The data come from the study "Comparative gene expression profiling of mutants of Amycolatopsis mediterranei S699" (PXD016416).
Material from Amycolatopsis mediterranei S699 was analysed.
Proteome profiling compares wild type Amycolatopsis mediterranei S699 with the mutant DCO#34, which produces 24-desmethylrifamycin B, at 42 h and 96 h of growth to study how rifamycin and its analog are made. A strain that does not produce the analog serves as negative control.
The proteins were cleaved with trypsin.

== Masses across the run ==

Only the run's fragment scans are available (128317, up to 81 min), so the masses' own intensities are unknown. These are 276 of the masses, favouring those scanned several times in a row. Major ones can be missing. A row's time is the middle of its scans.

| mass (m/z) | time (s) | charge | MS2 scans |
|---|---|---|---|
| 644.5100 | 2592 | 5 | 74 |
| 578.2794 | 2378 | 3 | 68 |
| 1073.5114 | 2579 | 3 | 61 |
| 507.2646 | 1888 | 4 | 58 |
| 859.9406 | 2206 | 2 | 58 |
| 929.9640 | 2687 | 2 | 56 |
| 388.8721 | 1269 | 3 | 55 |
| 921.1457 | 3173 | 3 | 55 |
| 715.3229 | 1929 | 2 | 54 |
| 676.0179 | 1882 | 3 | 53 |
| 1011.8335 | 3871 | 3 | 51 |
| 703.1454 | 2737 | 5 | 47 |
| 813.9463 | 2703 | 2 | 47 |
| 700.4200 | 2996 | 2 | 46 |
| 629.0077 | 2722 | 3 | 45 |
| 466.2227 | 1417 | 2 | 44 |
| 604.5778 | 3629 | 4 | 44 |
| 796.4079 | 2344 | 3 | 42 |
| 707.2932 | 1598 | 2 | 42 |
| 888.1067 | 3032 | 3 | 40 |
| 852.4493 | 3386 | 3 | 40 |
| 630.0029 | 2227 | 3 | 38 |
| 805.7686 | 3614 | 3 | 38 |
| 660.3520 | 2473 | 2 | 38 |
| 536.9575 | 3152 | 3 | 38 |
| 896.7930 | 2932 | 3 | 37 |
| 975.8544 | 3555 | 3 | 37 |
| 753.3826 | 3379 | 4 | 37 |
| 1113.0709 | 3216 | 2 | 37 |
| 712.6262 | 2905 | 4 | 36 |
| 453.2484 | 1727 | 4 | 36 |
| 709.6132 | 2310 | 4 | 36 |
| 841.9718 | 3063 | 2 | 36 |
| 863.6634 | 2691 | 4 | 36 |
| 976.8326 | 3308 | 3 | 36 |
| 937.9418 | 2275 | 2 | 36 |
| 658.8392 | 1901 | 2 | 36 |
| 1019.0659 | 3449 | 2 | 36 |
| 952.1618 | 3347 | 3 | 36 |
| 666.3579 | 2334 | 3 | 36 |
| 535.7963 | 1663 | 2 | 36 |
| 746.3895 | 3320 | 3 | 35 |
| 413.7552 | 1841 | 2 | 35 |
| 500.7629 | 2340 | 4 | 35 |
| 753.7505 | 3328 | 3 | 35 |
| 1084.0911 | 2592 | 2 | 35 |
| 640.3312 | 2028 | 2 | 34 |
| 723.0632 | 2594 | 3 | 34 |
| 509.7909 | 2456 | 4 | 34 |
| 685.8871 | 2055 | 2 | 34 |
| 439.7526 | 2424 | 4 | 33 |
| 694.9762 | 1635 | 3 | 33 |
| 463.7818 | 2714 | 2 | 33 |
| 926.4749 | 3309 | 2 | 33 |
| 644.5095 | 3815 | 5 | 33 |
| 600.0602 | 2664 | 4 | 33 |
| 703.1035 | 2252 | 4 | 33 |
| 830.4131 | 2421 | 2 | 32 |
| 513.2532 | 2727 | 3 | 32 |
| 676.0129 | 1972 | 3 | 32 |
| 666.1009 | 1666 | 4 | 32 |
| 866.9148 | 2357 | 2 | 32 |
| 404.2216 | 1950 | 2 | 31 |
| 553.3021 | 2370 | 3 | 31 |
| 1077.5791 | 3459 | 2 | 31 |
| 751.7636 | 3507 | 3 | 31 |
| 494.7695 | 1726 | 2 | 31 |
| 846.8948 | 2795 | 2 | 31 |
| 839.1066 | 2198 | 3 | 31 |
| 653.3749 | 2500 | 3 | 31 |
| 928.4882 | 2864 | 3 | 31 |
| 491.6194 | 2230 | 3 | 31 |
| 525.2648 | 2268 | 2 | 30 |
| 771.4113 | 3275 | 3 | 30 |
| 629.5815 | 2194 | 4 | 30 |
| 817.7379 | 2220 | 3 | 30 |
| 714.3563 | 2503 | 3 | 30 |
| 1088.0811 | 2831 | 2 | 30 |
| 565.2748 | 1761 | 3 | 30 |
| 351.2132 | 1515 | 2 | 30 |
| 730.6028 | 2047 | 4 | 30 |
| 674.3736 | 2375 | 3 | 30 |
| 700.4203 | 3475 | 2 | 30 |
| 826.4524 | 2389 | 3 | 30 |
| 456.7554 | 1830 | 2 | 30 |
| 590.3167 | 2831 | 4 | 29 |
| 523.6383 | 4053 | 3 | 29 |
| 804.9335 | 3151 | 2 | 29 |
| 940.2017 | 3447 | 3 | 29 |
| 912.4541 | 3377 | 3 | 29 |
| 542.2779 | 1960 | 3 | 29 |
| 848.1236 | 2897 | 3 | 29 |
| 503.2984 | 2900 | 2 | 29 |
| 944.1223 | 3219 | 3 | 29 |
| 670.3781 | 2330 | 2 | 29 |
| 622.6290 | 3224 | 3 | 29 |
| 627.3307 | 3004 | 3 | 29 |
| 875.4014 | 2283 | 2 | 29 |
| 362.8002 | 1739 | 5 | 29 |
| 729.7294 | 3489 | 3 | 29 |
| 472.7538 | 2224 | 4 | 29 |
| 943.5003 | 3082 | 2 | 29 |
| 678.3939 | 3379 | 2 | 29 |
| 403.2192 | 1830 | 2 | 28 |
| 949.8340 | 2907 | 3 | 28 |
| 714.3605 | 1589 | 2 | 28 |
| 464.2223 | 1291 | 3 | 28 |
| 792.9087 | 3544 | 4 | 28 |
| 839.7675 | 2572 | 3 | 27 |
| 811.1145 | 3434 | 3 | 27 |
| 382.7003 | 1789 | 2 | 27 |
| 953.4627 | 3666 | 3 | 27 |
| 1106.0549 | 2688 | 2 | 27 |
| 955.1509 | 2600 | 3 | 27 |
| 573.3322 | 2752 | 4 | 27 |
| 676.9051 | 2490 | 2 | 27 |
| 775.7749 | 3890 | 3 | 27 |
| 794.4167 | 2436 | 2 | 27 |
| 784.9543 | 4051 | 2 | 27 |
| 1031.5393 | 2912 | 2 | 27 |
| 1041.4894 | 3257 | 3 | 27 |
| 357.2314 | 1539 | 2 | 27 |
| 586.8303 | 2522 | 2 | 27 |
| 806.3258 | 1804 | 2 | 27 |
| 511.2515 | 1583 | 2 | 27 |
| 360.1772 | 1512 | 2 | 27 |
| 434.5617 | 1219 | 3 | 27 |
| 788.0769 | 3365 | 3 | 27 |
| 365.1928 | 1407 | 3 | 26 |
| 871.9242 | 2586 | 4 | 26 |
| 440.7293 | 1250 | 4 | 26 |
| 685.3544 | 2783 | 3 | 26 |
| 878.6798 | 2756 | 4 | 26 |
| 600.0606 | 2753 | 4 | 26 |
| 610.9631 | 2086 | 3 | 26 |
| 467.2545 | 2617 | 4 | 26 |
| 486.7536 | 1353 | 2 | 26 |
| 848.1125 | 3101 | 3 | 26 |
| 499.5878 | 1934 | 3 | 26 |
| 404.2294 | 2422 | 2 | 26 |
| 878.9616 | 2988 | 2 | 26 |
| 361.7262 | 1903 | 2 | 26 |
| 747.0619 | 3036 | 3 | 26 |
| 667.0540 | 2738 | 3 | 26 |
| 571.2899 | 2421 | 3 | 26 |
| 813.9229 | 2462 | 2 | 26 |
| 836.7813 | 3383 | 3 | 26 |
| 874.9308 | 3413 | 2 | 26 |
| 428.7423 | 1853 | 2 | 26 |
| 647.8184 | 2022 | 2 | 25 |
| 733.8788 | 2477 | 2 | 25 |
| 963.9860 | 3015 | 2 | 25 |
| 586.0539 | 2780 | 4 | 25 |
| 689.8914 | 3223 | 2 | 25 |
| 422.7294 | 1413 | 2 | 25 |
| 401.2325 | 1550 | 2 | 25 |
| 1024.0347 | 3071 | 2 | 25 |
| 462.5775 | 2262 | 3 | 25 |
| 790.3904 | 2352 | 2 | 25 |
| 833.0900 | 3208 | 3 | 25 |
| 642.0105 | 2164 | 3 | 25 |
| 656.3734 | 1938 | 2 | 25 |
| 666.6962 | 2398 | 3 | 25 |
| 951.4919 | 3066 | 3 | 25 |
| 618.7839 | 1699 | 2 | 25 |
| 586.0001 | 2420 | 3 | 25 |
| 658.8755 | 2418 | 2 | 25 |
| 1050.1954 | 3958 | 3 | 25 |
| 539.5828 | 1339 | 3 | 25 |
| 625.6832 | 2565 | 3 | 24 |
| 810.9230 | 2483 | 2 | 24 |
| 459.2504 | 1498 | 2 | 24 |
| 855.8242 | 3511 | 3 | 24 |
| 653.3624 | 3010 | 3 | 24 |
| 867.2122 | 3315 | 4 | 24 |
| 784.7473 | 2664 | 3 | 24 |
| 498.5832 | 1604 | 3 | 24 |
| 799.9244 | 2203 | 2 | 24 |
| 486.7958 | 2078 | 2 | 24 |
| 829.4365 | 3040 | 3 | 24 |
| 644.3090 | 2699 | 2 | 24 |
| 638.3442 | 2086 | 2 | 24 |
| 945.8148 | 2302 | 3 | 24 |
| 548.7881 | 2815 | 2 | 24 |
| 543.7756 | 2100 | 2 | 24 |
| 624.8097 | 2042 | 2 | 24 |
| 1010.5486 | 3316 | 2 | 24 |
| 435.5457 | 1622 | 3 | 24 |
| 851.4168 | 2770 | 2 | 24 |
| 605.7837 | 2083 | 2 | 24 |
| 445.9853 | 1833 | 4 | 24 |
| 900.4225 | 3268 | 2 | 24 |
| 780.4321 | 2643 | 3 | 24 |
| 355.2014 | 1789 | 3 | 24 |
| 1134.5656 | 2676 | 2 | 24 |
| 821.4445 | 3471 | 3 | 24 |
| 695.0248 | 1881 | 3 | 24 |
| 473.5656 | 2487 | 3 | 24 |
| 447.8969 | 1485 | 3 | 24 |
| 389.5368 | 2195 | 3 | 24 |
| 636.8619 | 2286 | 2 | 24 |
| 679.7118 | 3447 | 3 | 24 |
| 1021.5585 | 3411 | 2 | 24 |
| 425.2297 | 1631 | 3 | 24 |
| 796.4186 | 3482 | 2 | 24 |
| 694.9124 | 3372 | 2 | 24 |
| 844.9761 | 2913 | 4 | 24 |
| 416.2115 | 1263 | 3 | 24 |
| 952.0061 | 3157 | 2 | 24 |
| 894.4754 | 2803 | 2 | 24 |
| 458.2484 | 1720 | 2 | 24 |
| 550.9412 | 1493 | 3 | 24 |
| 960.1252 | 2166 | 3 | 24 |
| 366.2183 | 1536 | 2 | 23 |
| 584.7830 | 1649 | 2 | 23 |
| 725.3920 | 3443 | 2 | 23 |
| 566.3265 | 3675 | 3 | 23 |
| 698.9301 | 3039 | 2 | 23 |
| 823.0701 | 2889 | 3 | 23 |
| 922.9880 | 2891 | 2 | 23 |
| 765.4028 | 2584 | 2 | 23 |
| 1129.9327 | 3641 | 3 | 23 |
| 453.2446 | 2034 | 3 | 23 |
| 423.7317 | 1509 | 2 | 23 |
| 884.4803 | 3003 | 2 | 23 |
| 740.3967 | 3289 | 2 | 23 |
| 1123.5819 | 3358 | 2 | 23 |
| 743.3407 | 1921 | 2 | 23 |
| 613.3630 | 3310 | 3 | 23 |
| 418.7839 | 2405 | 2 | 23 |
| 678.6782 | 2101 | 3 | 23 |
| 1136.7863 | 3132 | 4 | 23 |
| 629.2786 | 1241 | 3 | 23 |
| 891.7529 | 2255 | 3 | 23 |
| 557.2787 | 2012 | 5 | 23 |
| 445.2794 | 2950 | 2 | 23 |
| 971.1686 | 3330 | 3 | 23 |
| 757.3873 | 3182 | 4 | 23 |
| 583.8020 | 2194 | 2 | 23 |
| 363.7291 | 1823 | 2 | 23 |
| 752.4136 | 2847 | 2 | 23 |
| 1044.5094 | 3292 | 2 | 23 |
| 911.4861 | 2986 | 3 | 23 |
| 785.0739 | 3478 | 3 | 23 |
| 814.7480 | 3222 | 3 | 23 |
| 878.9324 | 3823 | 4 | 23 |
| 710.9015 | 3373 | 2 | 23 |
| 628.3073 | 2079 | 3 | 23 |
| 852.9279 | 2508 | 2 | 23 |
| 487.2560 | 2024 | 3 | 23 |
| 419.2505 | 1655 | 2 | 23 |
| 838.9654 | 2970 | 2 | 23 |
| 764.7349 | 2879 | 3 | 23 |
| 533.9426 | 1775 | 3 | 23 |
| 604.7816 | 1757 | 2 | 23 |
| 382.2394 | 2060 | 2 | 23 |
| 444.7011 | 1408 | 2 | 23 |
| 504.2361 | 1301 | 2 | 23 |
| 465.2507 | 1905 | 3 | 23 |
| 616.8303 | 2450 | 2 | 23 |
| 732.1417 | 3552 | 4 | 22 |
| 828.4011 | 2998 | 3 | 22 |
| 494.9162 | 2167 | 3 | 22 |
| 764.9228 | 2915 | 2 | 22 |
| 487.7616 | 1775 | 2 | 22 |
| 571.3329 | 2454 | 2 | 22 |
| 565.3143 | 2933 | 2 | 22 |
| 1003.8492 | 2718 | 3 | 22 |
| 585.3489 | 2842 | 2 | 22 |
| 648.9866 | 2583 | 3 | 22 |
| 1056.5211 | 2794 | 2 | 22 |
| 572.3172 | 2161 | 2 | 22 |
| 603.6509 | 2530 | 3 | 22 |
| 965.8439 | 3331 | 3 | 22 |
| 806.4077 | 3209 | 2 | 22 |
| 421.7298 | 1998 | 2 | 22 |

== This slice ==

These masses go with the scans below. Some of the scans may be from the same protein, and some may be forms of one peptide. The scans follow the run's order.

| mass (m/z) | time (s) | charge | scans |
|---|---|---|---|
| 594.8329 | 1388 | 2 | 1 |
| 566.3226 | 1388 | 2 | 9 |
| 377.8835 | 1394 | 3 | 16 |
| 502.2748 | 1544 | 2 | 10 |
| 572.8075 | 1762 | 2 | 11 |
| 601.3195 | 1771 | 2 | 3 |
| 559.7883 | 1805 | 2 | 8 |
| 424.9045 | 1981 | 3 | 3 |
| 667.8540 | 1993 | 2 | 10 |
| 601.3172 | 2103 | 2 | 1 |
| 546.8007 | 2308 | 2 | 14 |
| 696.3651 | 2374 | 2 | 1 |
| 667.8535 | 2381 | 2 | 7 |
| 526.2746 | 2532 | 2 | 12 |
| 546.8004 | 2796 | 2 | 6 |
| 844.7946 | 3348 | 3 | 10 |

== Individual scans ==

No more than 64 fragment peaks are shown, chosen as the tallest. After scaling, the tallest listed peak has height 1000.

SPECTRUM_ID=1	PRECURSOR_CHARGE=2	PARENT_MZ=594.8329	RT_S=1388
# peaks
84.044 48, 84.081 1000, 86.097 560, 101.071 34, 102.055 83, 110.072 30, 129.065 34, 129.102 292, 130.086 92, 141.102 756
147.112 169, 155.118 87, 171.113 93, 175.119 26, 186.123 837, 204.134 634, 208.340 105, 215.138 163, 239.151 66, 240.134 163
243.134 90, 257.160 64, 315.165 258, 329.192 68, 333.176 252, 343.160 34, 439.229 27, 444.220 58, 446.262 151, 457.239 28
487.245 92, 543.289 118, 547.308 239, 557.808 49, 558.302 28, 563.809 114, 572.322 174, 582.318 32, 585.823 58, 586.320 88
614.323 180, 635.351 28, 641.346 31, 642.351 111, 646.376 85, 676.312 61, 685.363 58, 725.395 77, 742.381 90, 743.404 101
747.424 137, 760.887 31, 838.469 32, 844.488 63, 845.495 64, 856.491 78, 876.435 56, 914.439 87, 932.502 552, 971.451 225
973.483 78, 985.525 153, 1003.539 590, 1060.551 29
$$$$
Likeliest peptide: (cam)-KAGQTVTIEGK
Probability correct: 65%
Other contenders: K(cam)AGQTVTIEGK - 20%
Explained peaks, taking the likeliest candidate:
84.04 imm(E-H2O)
84.08 imm(K-NH3)
86.10 imm(L/I)
101.07 imm(Q)
102.06 imm(E)
129.07 int AG
129.10 y1-H2O
130.09 y1-NH3
147.11 y1
186.12 b1
204.13 y2
215.14 int TI
239.15 b2-H2O
240.13 b2-NH3
243.13 int IE
257.16 b2
315.17 y3-H2O
333.18 y3
446.26 y4
543.29 b5
547.31 y5
585.82 parent-H2O^2+
586.32 parent-NH3^2+
642.35 b6
646.38 y6
725.40 b7-H2O
743.40 b7
747.42 y7
838.47 b8-H2O
856.49 b8
932.50 y9
985.53 b9
1003.54 y10

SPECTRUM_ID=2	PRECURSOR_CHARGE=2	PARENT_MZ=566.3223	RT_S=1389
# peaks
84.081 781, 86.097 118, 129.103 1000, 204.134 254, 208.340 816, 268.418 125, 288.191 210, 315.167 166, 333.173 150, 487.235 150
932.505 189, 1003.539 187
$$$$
Likeliest peptide: KAGQTVTIEGK
Probability correct: 90%
Other contenders: none in contention
Explained peaks:
84.08 imm(K-NH3)
86.10 imm(L/I)
129.10 y1-H2O
204.13 y2
315.17 y3-H2O
333.17 y3
932.51 y9
1003.54 y10

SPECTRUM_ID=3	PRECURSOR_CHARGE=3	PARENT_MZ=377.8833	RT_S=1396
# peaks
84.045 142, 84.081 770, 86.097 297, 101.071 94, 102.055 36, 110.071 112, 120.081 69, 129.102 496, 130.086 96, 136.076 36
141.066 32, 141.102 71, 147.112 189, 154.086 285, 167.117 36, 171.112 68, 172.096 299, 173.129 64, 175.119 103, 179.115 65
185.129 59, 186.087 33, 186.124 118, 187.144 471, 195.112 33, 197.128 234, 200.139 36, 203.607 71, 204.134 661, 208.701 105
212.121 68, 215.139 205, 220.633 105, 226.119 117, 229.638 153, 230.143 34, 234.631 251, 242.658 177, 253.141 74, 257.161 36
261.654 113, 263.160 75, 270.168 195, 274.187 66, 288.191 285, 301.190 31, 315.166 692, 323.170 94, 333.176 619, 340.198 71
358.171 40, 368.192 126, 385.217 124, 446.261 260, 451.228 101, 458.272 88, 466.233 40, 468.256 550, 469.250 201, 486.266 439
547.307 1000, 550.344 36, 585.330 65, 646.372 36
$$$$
Likeliest peptide: KAGQTVTIEGK
Probability correct: 99%
Other contenders: none in contention
Explained peaks:
84.05 imm(E-H2O)
84.08 imm(K-NH3)
86.10 imm(L/I)
101.07 imm(Q)
102.06 imm(E)
120.08 b3-H2O^2+
129.10 y1-H2O
130.09 y1-NH3
147.11 y1
186.09 int GQ
186.12 y2-H2O
187.14 int TI-CO
197.13 int TI-H2O
200.14 b2
204.13 y2
215.14 int TI
234.63 b5-H2O^2+
257.16 b3
315.17 y3-H2O
333.18 y3
358.17 int AGQT
368.19 b4-NH3
385.22 b4
446.26 y4
458.27 a5
468.26 b5-H2O
486.27 b5
547.31 y5
585.33 b6
646.37 y6

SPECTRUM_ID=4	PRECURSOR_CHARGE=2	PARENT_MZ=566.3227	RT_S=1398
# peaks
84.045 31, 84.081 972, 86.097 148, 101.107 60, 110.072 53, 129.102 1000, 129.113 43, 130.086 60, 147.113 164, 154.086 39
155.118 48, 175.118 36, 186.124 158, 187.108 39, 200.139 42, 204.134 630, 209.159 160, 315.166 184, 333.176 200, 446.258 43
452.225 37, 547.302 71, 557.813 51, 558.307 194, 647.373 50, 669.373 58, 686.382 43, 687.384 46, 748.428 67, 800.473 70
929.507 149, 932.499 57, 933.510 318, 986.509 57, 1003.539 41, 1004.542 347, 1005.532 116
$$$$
Same precursor as scan 2 and at about the same time. Shared peaks include that scan's y2, y3, y9 and y10.
Likeliest peptide: KAGQTVTIEGK
Probability correct: 99%
Other contenders: none in contention
Explained peaks:
84.05 imm(E-H2O)
84.08 imm(K-NH3)
86.10 imm(L/I)
101.11 a1
129.10 y1-H2O
130.09 y1-NH3
147.11 y1
186.12 y2-H2O
187.11 y2-NH3
200.14 b2
204.13 y2
315.17 y3-H2O
333.18 y3
446.26 y4
547.30 y5
557.81 parent-NH3^2+
686.38 b7
932.50 y9
986.51 y10-NH3
1003.54 y10

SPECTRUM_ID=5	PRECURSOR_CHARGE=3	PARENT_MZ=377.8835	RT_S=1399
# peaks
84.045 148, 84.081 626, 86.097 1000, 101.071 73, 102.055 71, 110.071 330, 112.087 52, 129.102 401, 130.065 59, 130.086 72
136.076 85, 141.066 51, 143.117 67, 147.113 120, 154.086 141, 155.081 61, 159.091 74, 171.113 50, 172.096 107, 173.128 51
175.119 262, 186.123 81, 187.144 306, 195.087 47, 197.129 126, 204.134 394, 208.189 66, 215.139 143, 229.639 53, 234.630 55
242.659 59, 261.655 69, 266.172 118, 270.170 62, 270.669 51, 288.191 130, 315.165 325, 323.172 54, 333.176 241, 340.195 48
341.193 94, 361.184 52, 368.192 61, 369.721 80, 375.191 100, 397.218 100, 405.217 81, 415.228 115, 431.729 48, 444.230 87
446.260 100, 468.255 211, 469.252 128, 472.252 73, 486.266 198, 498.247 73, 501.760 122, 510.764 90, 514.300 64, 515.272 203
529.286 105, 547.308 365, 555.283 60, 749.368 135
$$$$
Same precursor as scan 3 and at about the same time. Shared peaks include that scan's b5, y1, y2, y3, y4 and y5.
Likeliest peptide: KAGQTVTIEGK
Probability correct: 99%
Other contenders: none in contention
Explained peaks:
84.05 imm(E-H2O)
84.08 imm(K-NH3)
86.10 imm(L/I)
101.07 imm(Q)
102.06 imm(E)
129.10 y1-H2O
130.09 y1-NH3
147.11 y1
186.12 y2-H2O
204.13 y2
234.63 b5-H2O^2+
315.17 y3-H2O
333.18 y3
368.19 b4-NH3
446.26 y4
468.26 b5-H2O
486.27 b5
547.31 y5

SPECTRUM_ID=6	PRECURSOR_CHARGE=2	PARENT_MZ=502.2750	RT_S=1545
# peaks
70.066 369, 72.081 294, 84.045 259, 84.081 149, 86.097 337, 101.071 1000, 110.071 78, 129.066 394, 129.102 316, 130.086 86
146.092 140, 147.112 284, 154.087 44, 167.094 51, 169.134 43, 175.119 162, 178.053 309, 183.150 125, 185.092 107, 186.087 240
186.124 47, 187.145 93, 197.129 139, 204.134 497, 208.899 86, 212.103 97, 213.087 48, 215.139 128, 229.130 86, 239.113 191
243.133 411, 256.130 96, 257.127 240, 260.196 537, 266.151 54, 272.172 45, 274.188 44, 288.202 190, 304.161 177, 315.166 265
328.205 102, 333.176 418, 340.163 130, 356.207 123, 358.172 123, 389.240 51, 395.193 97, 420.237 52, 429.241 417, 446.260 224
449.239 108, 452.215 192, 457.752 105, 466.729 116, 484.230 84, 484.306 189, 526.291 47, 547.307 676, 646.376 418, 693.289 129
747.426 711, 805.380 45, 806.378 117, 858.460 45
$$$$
Against scan 3, this peptide measures about 128.09 Da lighter. Recurring here: that scan's y1, y2, y3, y4, y5 and y6. Shifted by that mass: that scan's b3 to 129.07 (b2 here), b4 to 257.13 (b3 here), b5 to 358.17 (b4 here).
Likeliest peptide: AGQTVTIEGK
Probability correct: 99%
Other contenders: none in contention
Explained peaks:
72.08 imm(V)
84.05 imm(E-H2O)
84.08 imm(K-NH3)
86.10 imm(L/I)
101.07 a2
129.07 b2
129.10 y1-H2O
130.09 y1-NH3
147.11 y1
186.09 int GQ
186.12 y2-H2O
187.15 int TI-CO
197.13 int TI-H2O
204.13 y2
215.14 int TI
229.13 a3
239.11 b3-H2O
243.13 int IE
257.13 b3
315.17 y3-H2O
333.18 y3
340.16 b4-H2O
358.17 b4
446.26 y4
457.75 y9-H2O^2+
547.31 y5
646.38 y6
747.43 y7
858.46 y8-NH3

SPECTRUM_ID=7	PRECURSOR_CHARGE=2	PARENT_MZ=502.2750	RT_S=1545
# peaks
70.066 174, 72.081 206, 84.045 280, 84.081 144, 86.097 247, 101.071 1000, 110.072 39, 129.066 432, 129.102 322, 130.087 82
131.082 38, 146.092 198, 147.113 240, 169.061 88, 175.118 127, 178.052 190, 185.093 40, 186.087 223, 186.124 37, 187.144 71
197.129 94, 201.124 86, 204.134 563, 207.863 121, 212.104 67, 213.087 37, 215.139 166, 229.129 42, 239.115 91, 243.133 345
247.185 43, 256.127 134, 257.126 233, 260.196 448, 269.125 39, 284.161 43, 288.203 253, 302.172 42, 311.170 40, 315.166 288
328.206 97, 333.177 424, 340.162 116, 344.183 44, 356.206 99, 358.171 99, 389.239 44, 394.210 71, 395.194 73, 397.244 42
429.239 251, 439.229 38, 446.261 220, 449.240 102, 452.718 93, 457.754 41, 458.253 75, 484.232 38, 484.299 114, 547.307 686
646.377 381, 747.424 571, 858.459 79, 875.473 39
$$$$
Same precursor as scan 6 and at about the same time. Shared peaks include scan 6's b4, y1, y2, y3, y4, y5, y6 and y7.
Likeliest peptide: AGQTVTIEGK
Probability correct: 99%
Other contenders: none in contention
Explained peaks:
72.08 imm(V)
84.05 imm(E-H2O)
84.08 imm(K-NH3)
86.10 imm(L/I)
101.07 a2
129.07 b2
129.10 y1-H2O
130.09 y1-NH3
147.11 y1
186.09 int GQ
186.12 y2-H2O
187.14 int TI-CO
197.13 int TI-H2O
201.12 int TV
204.13 y2
215.14 int TI
229.13 a3
239.12 b3-H2O
243.13 int IE
257.13 b3
284.16 int TVT-H2O
302.17 int TVT
315.17 y3-H2O
333.18 y3
340.16 b4-H2O
344.18 int TIE
358.17 b4
439.23 b5-H2O
446.26 y4
457.75 y9-H2O^2+
547.31 y5
646.38 y6
747.42 y7
858.46 y8-NH3

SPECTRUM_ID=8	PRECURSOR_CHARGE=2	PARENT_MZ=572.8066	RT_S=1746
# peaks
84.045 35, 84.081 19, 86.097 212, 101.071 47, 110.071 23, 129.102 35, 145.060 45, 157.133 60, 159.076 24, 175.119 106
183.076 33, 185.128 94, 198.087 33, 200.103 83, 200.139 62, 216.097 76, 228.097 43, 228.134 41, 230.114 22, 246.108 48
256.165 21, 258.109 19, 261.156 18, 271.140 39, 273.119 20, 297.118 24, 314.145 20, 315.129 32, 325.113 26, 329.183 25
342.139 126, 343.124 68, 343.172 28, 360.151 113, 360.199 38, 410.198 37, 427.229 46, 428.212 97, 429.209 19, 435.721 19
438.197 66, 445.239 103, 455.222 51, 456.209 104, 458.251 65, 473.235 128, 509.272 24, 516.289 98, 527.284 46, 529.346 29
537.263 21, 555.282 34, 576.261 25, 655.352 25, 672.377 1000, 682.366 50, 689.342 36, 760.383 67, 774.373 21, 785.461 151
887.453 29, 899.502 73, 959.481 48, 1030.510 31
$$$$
Likeliest peptide: SGTNIVGGVNAR
Probability correct: 99%
Other contenders: none in contention
Explained peaks:
86.10 imm(L/I)
145.06 b2
159.08 int GT
175.12 y1
198.09 int TN-H2O
200.14 int NI-CO
216.10 int TN
228.10 b3-H2O
228.13 int NI
246.11 b3
271.14 int GVN
273.12 int GTN
329.18 int TNI
342.14 b4-H2O
343.12 b4-NH3
343.17 y3-NH3
360.15 b4
360.20 y3
445.24 a5
455.22 b5-H2O
456.21 b5-NH3
473.24 b5
516.29 y5
555.28 b6-NH3
655.35 y7-NH3
672.38 y7
785.46 y8
899.50 y9

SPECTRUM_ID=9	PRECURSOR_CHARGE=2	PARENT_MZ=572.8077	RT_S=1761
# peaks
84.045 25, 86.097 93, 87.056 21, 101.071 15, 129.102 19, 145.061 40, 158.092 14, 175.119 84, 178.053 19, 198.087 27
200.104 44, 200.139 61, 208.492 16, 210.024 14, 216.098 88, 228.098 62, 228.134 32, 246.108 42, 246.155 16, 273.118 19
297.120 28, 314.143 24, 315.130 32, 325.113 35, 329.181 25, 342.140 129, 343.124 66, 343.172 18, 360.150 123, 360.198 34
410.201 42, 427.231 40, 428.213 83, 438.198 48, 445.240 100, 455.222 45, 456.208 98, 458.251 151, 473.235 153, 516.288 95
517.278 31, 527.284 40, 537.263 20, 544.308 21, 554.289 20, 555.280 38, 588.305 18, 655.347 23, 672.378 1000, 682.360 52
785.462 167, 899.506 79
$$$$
Same precursor as scan 8 and at about the same time. Recurring here: scan 8's b4, b5, y1, y3, y5, y7, y8 and y9.
Likeliest peptide: SGTNIVGGVNAR
Probability correct: 99%
Other contenders: none in contention
Explained peaks:
86.10 imm(L/I)
87.06 imm(N)
145.06 b2
158.09 y1-NH3
175.12 y1
198.09 int TN-H2O
200.14 int NI-CO
216.10 int TN
228.10 b3-H2O
228.13 int NI
246.11 b3
246.16 y2
273.12 int GTN
329.18 int TNI
342.14 b4-H2O
343.12 b4-NH3
343.17 y3-NH3
360.15 b4
360.20 y3
445.24 a5
455.22 b5-H2O
456.21 b5-NH3
473.24 b5
516.29 y5
554.29 b6-H2O
555.28 b6-NH3
655.35 y7-NH3
672.38 y7
785.46 y8
899.51 y9

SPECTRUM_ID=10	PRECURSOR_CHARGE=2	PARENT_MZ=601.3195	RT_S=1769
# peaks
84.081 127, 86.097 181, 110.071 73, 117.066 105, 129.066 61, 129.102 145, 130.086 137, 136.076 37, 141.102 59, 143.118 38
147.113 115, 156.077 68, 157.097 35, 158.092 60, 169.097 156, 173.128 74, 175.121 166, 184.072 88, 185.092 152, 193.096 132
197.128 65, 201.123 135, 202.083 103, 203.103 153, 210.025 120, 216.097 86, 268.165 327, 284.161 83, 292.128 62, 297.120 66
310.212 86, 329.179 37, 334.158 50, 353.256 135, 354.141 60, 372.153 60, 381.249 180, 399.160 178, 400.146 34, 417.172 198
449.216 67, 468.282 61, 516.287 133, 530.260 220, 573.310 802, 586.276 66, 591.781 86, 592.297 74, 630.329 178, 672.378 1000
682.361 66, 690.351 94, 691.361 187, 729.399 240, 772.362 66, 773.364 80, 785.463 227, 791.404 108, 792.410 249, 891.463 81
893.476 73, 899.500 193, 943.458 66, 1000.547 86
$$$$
Against scan 9, this peptide measures about 57.02 Da heavier. Shared peaks include scan 9's y1, y5, y7, y8 and y9. Shifted by that mass: scan 9's b2 to 202.08, b4 to 417.17, b5 to 530.26.
Likeliest peptide: (cam)-SGTNIVGGVNAR
Probability correct: 70%
Other contenders: none in contention
Explained peaks:
86.10 imm(L/I)
117.07 a1
129.10 int VG-CO
157.10 int VG
158.09 y1-NH3
175.12 y1
184.07 b2-H2O
202.08 b2
216.10 int TN
329.18 int TNI
399.16 b4-H2O
400.15 b4-NH3
417.17 b4
516.29 y5
530.26 b5
573.31 y6
672.38 y7
785.46 y8
899.50 y9
1000.55 y10

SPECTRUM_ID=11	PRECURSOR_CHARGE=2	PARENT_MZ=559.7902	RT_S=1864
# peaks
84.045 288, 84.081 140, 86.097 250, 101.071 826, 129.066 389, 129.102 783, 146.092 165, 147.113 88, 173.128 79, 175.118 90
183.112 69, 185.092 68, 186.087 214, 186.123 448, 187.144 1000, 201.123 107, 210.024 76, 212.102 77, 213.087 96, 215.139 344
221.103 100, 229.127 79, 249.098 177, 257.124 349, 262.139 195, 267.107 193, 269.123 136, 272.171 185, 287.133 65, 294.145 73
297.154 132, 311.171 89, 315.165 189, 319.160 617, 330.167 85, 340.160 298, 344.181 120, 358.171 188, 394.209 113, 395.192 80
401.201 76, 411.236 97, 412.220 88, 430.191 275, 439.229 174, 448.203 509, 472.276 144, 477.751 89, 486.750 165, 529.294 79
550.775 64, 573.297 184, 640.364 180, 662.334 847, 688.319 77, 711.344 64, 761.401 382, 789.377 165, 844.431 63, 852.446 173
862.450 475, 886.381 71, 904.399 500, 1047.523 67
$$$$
Against scan 6, this peptide measures about 115.03 Da heavier. Recurring here: that scan's b2, b3 and b4. Shifted by that mass: that scan's y1 to 262.14 (y2 here), y2 to 319.16 (y3 here), y3 to 448.20 (y4 here), y5 to 662.33 (y6 here), y6 to 761.40 (y7 here).
Likeliest peptide: AGQTVTIEGKD
Probability correct: 99%
Other contenders: none in contention
Explained peaks:
84.05 imm(E-H2O)
84.08 imm(K-NH3)
86.10 imm(L/I)
101.07 a2
129.07 b2
173.13 int TV-CO
183.11 int TV-H2O
186.09 int GQ
186.12 int GK
187.14 int TI-CO
201.12 int TV
215.14 int TI
229.13 a3
257.12 b3
262.14 y2
269.12 int GQT-H2O
287.13 int GQT
297.15 int EGK-H2O
315.17 int EGK
319.16 y3
340.16 b4-H2O
344.18 int TIE
358.17 b4
401.20 int TIEG
430.19 y4-H2O
439.23 b5-H2O
448.20 y4
486.75 y9-H2O^2+
662.33 y6
761.40 y7
844.43 y8-H2O
862.45 y8
1047.52 y10

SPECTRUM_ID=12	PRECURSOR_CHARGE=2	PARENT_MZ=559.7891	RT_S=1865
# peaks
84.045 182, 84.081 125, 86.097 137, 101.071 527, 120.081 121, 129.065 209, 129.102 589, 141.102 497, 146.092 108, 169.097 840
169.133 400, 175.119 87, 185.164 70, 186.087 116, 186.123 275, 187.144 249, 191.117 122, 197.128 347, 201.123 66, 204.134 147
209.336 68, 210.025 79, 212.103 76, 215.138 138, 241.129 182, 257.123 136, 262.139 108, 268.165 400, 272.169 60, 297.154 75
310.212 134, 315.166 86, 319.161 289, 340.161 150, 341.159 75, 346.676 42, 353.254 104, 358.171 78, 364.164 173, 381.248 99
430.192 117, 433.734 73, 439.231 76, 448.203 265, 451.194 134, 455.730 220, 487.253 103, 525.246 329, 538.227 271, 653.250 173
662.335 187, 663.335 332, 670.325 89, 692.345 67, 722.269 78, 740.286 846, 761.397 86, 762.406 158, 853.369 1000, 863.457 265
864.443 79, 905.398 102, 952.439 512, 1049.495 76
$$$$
Same precursor as scan 11 and at about the same time. The peaks in common include that scan's b2, b3, b4, y2, y3, y4, y6 and y7.
Likeliest peptide: AGQTVTIEGKD
Probability correct: 99%
Other contenders: none in contention
Explained peaks:
84.05 imm(E-H2O)
84.08 imm(K-NH3)
86.10 imm(L/I)
101.07 a2
129.07 b2
257.12 b3
262.14 y2
319.16 y3
340.16 b4-H2O
358.17 b4
430.19 y4-H2O
439.23 b5-H2O
448.20 y4
662.34 y6
761.40 y7

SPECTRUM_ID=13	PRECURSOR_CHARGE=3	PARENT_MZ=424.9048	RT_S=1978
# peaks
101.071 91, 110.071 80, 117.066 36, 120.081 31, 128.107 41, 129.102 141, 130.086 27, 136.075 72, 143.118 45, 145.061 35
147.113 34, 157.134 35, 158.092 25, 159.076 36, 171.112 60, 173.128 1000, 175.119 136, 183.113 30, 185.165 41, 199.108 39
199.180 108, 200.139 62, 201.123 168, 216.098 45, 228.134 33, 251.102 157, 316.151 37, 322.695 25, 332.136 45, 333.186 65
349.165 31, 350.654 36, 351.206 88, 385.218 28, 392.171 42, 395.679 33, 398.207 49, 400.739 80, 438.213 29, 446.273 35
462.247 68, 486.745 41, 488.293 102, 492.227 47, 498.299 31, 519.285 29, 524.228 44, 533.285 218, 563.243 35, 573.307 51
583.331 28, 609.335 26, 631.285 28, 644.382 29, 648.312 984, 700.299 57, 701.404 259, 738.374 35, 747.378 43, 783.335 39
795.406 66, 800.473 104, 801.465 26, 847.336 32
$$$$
Relative to scan 9, the neutral mass is about 128.09 Da heavier. The peaks in common include that scan's b2. Shifted by that mass: that scan's y3 to 488.29 (y4 here), y5 to 644.38 (y6 here), y7 to 800.47 (y8 here).
Likeliest peptide: SGTNIVGGVNARK
Probability correct: 90%
Other contenders: none in contention
Explained peaks:
117.07 a2
129.10 y1-H2O
130.09 y1-NH3
145.06 b2
147.11 y1
322.70 y6^2+
351.21 y7^2+
400.74 y8^2+
488.29 y4
644.38 y6
701.40 y7
800.47 y8

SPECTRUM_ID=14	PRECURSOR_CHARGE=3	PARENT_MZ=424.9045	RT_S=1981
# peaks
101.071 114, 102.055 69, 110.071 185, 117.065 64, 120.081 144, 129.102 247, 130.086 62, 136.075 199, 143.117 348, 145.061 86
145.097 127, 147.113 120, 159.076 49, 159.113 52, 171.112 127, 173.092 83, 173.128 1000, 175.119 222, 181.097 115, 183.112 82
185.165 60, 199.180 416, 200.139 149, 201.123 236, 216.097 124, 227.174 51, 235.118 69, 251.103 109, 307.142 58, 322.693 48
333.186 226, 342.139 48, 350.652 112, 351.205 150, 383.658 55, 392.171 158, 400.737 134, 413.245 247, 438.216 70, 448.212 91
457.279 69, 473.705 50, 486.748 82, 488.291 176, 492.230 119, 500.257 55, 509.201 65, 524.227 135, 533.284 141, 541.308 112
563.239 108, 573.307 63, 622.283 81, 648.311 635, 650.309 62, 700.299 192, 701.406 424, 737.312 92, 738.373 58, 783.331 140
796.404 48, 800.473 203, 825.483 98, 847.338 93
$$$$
The same precursor as scan 13 and at about the same time. Recurring here: scan 13's b2, y1, y4, y6^2+, y7, y7^2+, y8 and y8^2+.
Likeliest peptide: SGTNIVGGVNARK
Probability correct: 99%
Other contenders: none in contention
Explained peaks:
117.07 a2
129.10 y1-H2O
130.09 y1-NH3
145.06 b2
147.11 y1
322.69 y6^2+
342.14 b4-H2O
351.21 y7^2+
400.74 y8^2+
457.28 y9^2+
488.29 y4
701.41 y7
800.47 y8

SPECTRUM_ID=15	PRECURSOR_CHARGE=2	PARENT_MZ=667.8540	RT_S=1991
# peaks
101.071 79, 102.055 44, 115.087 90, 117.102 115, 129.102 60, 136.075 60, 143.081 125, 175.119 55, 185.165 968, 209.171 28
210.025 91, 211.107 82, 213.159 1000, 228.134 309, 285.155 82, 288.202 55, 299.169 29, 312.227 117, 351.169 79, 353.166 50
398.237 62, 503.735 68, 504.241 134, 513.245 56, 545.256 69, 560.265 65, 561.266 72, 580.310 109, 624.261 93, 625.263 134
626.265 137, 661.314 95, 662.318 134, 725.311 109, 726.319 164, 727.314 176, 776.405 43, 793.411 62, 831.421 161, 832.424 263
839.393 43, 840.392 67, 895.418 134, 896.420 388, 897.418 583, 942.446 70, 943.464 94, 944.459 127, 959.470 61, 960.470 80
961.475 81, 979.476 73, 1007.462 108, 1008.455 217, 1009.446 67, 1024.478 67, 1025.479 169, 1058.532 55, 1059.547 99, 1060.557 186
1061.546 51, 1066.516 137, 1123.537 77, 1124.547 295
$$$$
Likeliest peptide: VIVQGLTGSEGM(ox)K
Probability correct: 99%
Other contenders: none in contention
Explained peaks:
101.07 imm(Q)
102.06 imm(E)
129.10 y1-H2O
185.17 a2
213.16 b2
285.16 int VQG
299.17 int QGL
312.23 b3
351.17 y3
398.24 int IVQG
560.27 y6-CH4SO
624.26 y6
661.31 y7-CH4SO
725.31 y7
831.42 y9-CH4SO
895.42 y9

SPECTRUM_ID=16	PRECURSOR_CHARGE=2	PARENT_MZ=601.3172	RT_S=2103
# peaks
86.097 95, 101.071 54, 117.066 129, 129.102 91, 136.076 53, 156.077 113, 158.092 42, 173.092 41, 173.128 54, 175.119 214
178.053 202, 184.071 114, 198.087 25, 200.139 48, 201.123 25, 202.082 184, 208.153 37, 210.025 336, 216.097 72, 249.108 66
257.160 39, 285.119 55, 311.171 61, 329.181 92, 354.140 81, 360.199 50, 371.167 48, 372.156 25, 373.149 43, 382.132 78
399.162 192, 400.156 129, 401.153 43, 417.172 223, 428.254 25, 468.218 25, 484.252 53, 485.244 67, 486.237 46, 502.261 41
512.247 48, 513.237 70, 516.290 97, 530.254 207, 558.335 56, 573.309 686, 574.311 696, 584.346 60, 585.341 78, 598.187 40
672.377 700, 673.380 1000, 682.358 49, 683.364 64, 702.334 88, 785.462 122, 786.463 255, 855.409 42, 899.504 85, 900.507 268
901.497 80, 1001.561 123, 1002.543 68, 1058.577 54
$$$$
Compared with scan 9, this peptide measures about 57.02 Da heavier. Recurring here: scan 9's y1, y3, y5, y7, y8 and y9. Shifted by that mass: that scan's b2 to 202.08, b4 to 417.17, b5 to 530.25.
Likeliest peptide: (cam)-SGTNIVGGVNAR
Probability correct: 65%
Other contenders: none in contention
Explained peaks:
86.10 imm(L/I)
117.07 a1
158.09 y1-NH3
175.12 y1
184.07 b2-H2O
202.08 b2
285.12 b3-H2O
311.17 int TNI-H2O
329.18 int TNI
360.20 y3
399.16 b4-H2O
417.17 b4
502.26 a5
512.25 b5-H2O
516.29 y5
530.25 b5
573.31 y6
672.38 y7
785.46 y8
899.50 y9

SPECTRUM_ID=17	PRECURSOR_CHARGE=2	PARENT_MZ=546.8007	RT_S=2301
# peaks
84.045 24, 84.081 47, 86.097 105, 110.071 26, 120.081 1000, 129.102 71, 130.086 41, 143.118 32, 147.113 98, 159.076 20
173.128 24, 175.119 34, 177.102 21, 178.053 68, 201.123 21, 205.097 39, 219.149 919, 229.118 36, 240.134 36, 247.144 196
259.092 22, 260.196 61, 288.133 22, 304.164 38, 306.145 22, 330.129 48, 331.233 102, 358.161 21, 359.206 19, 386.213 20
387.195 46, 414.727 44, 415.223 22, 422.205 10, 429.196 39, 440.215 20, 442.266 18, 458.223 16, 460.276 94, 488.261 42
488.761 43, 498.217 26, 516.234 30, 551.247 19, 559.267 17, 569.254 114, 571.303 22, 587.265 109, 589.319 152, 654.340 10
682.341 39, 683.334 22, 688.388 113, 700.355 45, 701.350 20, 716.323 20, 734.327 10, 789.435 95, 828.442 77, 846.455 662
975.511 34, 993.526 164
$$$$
Likeliest peptide: VFGTVEEAIK
Probability correct: 99%
Other contenders: none in contention
Explained peaks:
84.05 imm(E-H2O)
84.08 imm(K-NH3)
86.10 imm(L/I)
120.08 imm(F)
129.10 y1-H2O
130.09 y1-NH3
147.11 y1
159.08 int GT
173.13 int TV-CO
177.10 int FG-CO
201.12 int TV
205.10 int FG
219.15 a2
229.12 int VE
247.14 b2
259.09 int EE
260.20 y2
288.13 int FGT-H2O
304.16 b3
306.15 int FGT
330.13 int EEA
331.23 y3
358.16 int VEE
386.21 y7-H2O^2+
414.73 y8-H2O^2+
415.22 y8-NH3^2+
429.20 int VEEA
442.27 y4-H2O
460.28 y4
488.26 y9-H2O^2+
488.76 y9-H2O^2+ M+1
571.30 y5-H2O
589.32 y5
688.39 y6
789.44 y7
828.44 y8-H2O
846.46 y8
975.51 y9-H2O
993.53 y9

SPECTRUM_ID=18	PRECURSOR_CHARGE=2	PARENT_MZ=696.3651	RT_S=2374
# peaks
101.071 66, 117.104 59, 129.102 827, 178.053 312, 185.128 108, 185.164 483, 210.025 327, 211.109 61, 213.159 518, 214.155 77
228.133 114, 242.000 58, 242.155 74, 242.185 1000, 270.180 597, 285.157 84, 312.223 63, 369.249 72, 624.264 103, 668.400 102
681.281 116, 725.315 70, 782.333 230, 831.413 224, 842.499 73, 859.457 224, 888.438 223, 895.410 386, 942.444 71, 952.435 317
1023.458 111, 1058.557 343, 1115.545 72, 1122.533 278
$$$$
Likeliest peptide: (cam)-VIVQGLTGSEGM(ox)K
Probability correct: 40%
Other contenders: VIVQGLTGSE(cam)GM(ox)K - 30%
Explained peaks, taking the likeliest candidate:
101.07 imm(Q)
129.10 a1
185.16 int IV-CO
213.16 int IV
228.13 int VQ
242.19 a2
270.18 b2
285.16 int VQG
369.25 b3
624.26 y6
725.32 y7
831.41 y9-CH4SO
895.41 y9
1023.46 y10
1122.53 y11

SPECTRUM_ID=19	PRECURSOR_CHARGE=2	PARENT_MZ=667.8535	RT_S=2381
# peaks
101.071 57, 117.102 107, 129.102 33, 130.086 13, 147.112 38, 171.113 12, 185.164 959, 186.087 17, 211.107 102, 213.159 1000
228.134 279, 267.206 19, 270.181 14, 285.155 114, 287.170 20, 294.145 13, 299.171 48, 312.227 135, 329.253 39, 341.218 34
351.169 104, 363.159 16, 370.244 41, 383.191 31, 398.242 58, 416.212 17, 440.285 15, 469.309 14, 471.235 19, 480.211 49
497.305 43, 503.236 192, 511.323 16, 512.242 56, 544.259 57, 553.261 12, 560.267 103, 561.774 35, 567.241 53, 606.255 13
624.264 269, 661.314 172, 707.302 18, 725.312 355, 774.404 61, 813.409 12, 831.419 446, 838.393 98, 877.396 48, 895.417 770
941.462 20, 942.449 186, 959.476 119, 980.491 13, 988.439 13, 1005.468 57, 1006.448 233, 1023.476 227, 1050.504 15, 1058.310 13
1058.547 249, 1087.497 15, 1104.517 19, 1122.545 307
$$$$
Same precursor as scan 15, but 7 min later. Shared peaks include that scan's b2, b3, y3, y6, y7 and y9.
Likeliest peptide: VIVQGLTGSEGM(ox)K
Probability correct: 99%
Other contenders: none in contention
Explained peaks:
101.07 imm(Q)
129.10 y1-H2O
130.09 y1-NH3
147.11 y1
171.11 int GL
185.16 a2
186.09 int QG
213.16 b2
228.13 int VQ
285.16 int VQG
287.17 y3-CH4SO
294.15 y2
299.17 int QGL
312.23 b3
341.22 int IVQ
351.17 y3
363.16 y7^2+
398.24 int IVQG
416.21 y4-CH4SO
440.29 b4
469.31 a5
480.21 y4
497.31 b5
503.24 y10-H2O^2+
512.24 y10^2+
553.26 y11-NH3^2+
560.27 y6-CH4SO
561.77 y11^2+
567.24 y5
606.26 y6-H2O
624.26 y6
661.31 y7-CH4SO
707.30 y7-H2O
725.31 y7
831.42 y9-CH4SO
838.39 y8
877.40 y9-H2O
895.42 y9
959.48 y10-CH4SO
1005.47 y10-H2O
1006.45 y10-NH3
1023.48 y10
1058.55 y11-CH4SO
1122.55 y11

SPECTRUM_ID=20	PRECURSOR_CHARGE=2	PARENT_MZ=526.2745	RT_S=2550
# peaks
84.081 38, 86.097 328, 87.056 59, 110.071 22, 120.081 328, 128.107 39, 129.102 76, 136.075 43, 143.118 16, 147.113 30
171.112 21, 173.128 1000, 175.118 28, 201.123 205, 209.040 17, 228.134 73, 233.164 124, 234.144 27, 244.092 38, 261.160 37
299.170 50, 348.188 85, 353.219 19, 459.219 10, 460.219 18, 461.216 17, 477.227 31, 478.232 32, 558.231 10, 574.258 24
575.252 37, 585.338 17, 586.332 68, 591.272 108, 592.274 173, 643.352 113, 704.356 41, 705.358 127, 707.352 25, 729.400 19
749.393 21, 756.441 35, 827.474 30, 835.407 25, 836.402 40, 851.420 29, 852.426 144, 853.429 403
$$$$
Likeliest peptide: SIFLNENSK
Probability correct: 99%
Other contenders: none in contention
Explained peaks:
84.08 imm(K-NH3)
86.10 imm(L/I)
87.06 imm(N)
120.08 imm(F)
129.10 y1-H2O
147.11 y1
173.13 a2
201.12 b2
228.13 int LN
233.16 int IF-CO
234.14 y2
244.09 int NE
261.16 int IF
348.19 b3
459.22 y4-H2O
477.23 y4
591.27 y5
704.36 b6
851.42 y7

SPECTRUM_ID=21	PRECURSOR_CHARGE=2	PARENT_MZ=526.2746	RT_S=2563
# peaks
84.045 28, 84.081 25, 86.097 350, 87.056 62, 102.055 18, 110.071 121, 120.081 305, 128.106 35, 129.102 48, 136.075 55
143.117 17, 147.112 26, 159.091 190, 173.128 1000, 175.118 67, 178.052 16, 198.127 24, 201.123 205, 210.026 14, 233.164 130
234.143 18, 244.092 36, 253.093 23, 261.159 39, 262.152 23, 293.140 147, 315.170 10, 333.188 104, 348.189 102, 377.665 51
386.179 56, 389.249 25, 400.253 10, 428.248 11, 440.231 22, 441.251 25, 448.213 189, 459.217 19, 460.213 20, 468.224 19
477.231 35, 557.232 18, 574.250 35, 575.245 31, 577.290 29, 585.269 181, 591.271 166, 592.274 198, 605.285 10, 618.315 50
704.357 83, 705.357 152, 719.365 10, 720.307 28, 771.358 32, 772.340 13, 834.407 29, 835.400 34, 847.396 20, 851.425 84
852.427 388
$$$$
The same precursor as scan 20 and at about the same time. Shared peaks include scan 20's b2, b3, b6, y1, y2, y4, y5 and y7.
Likeliest peptide: SIFLNENSK
Probability correct: 99%
Other contenders: none in contention
Explained peaks:
84.05 imm(E-H2O)
84.08 imm(K-NH3)
86.10 imm(L/I)
87.06 imm(N)
102.06 imm(E)
120.08 imm(F)
129.10 y1-H2O
147.11 y1
173.13 a2
201.12 b2
233.16 int IF-CO
234.14 y2
244.09 int NE
261.16 int IF
348.19 b3
459.22 y4-H2O
477.23 y4
574.25 y5-NH3
591.27 y5
704.36 b6
851.43 y7

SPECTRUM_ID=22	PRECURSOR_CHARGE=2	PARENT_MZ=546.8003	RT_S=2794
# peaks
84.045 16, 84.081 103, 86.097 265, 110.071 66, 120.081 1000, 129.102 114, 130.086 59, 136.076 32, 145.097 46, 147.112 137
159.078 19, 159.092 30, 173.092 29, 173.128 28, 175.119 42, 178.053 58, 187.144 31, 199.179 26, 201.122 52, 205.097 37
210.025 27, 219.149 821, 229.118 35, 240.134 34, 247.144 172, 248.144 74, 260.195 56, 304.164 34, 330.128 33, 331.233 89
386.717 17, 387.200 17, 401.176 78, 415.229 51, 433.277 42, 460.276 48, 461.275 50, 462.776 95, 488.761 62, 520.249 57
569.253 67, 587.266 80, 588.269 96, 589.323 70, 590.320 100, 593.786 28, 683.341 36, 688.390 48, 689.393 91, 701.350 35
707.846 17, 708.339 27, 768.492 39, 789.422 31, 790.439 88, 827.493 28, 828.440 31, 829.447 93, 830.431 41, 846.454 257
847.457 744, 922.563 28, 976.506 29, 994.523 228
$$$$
The same precursor as scan 17, but 8 min later. Shared peaks include that scan's y1, y2, y3, y4, y5, y6, y7 and y8.
Likeliest peptide: VFGTVEEAIK
Probability correct: 99%
Other contenders: none in contention
Explained peaks:
84.05 imm(E-H2O)
84.08 imm(K-NH3)
86.10 imm(L/I)
120.08 imm(F)
129.10 y1-H2O
130.09 y1-NH3
147.11 y1
173.13 int TV-CO
201.12 int TV
205.10 int FG
219.15 a2
229.12 int VE
247.14 b2
260.20 y2
304.16 b3
330.13 int EEA
331.23 y3
387.20 b4-H2O
460.28 y4
589.32 y5
688.39 y6
789.42 y7
828.44 y8-H2O
846.45 y8
976.51 y9-NH3

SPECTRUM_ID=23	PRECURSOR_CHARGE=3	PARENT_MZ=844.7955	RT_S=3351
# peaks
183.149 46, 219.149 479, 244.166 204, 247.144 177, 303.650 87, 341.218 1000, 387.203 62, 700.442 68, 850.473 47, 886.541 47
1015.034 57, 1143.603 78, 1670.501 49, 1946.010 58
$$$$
Likeliest peptide: VFGTVEEAIKETGADVSVIFVPPK
Probability correct: 90%
Other contenders: none in contention
Explained peaks:
219.15 a2
244.17 y2
247.14 b2
341.22 y3
387.20 b4-H2O
700.44 y6
850.47 y16^2+
886.54 y8
1015.03 y19^2+
1143.60 y22^2+
1946.01 b19

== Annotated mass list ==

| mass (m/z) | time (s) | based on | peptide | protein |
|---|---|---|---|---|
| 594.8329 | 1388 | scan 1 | (cam)-KAGQTVTIEGK (site uncertain) | sucD |
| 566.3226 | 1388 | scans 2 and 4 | KAGQTVTIEGK | sucD |
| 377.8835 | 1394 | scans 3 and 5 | KAGQTVTIEGK | sucD |
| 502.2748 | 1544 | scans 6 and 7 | AGQTVTIEGK | sucD |
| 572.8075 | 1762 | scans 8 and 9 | SGTNIVGGVNAR | sucD |
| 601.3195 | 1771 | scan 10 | (cam)-SGTNIVGGVNAR (uncertain) | sucD, if the peptide is right |
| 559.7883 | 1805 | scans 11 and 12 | AGQTVTIEGKD | sucD |
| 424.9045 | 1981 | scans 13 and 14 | SGTNIVGGVNARK | sucD |
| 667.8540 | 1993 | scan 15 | VIVQGLTGSEGM(ox)K | sucD |
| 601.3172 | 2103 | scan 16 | (cam)-SGTNIVGGVNAR (uncertain) | sucD, if the peptide is right |
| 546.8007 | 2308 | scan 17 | VFGTVEEAIK | sucD |
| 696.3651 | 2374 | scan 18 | (cam)-VIVQGLTGSEGM(ox)K (only a guess) | sucD, if the peptide is right |
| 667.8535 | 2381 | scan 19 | VIVQGLTGSEGM(ox)K | sucD |
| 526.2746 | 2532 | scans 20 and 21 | SIFLNENSK | sucD |
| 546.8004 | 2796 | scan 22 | VFGTVEEAIK | sucD |
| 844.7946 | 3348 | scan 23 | VFGTVEEAIKETGADVSVIFVPPK | sucD |

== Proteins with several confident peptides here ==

- Scans 1, 2, 3, 4, 5, 6, 7, 8, 9, 11, 12, 13, 14, 15, 17, 19, 20, 21, 22 and 23: 9 peptides of Succinate--CoA ligase [ADP-forming] subunit alpha (sucD, A0A9R0U686). These scans cover residues 2-23, 31-54 and 57-80 of its 296 residues. Scans 10, 16 and 18 may belong here too.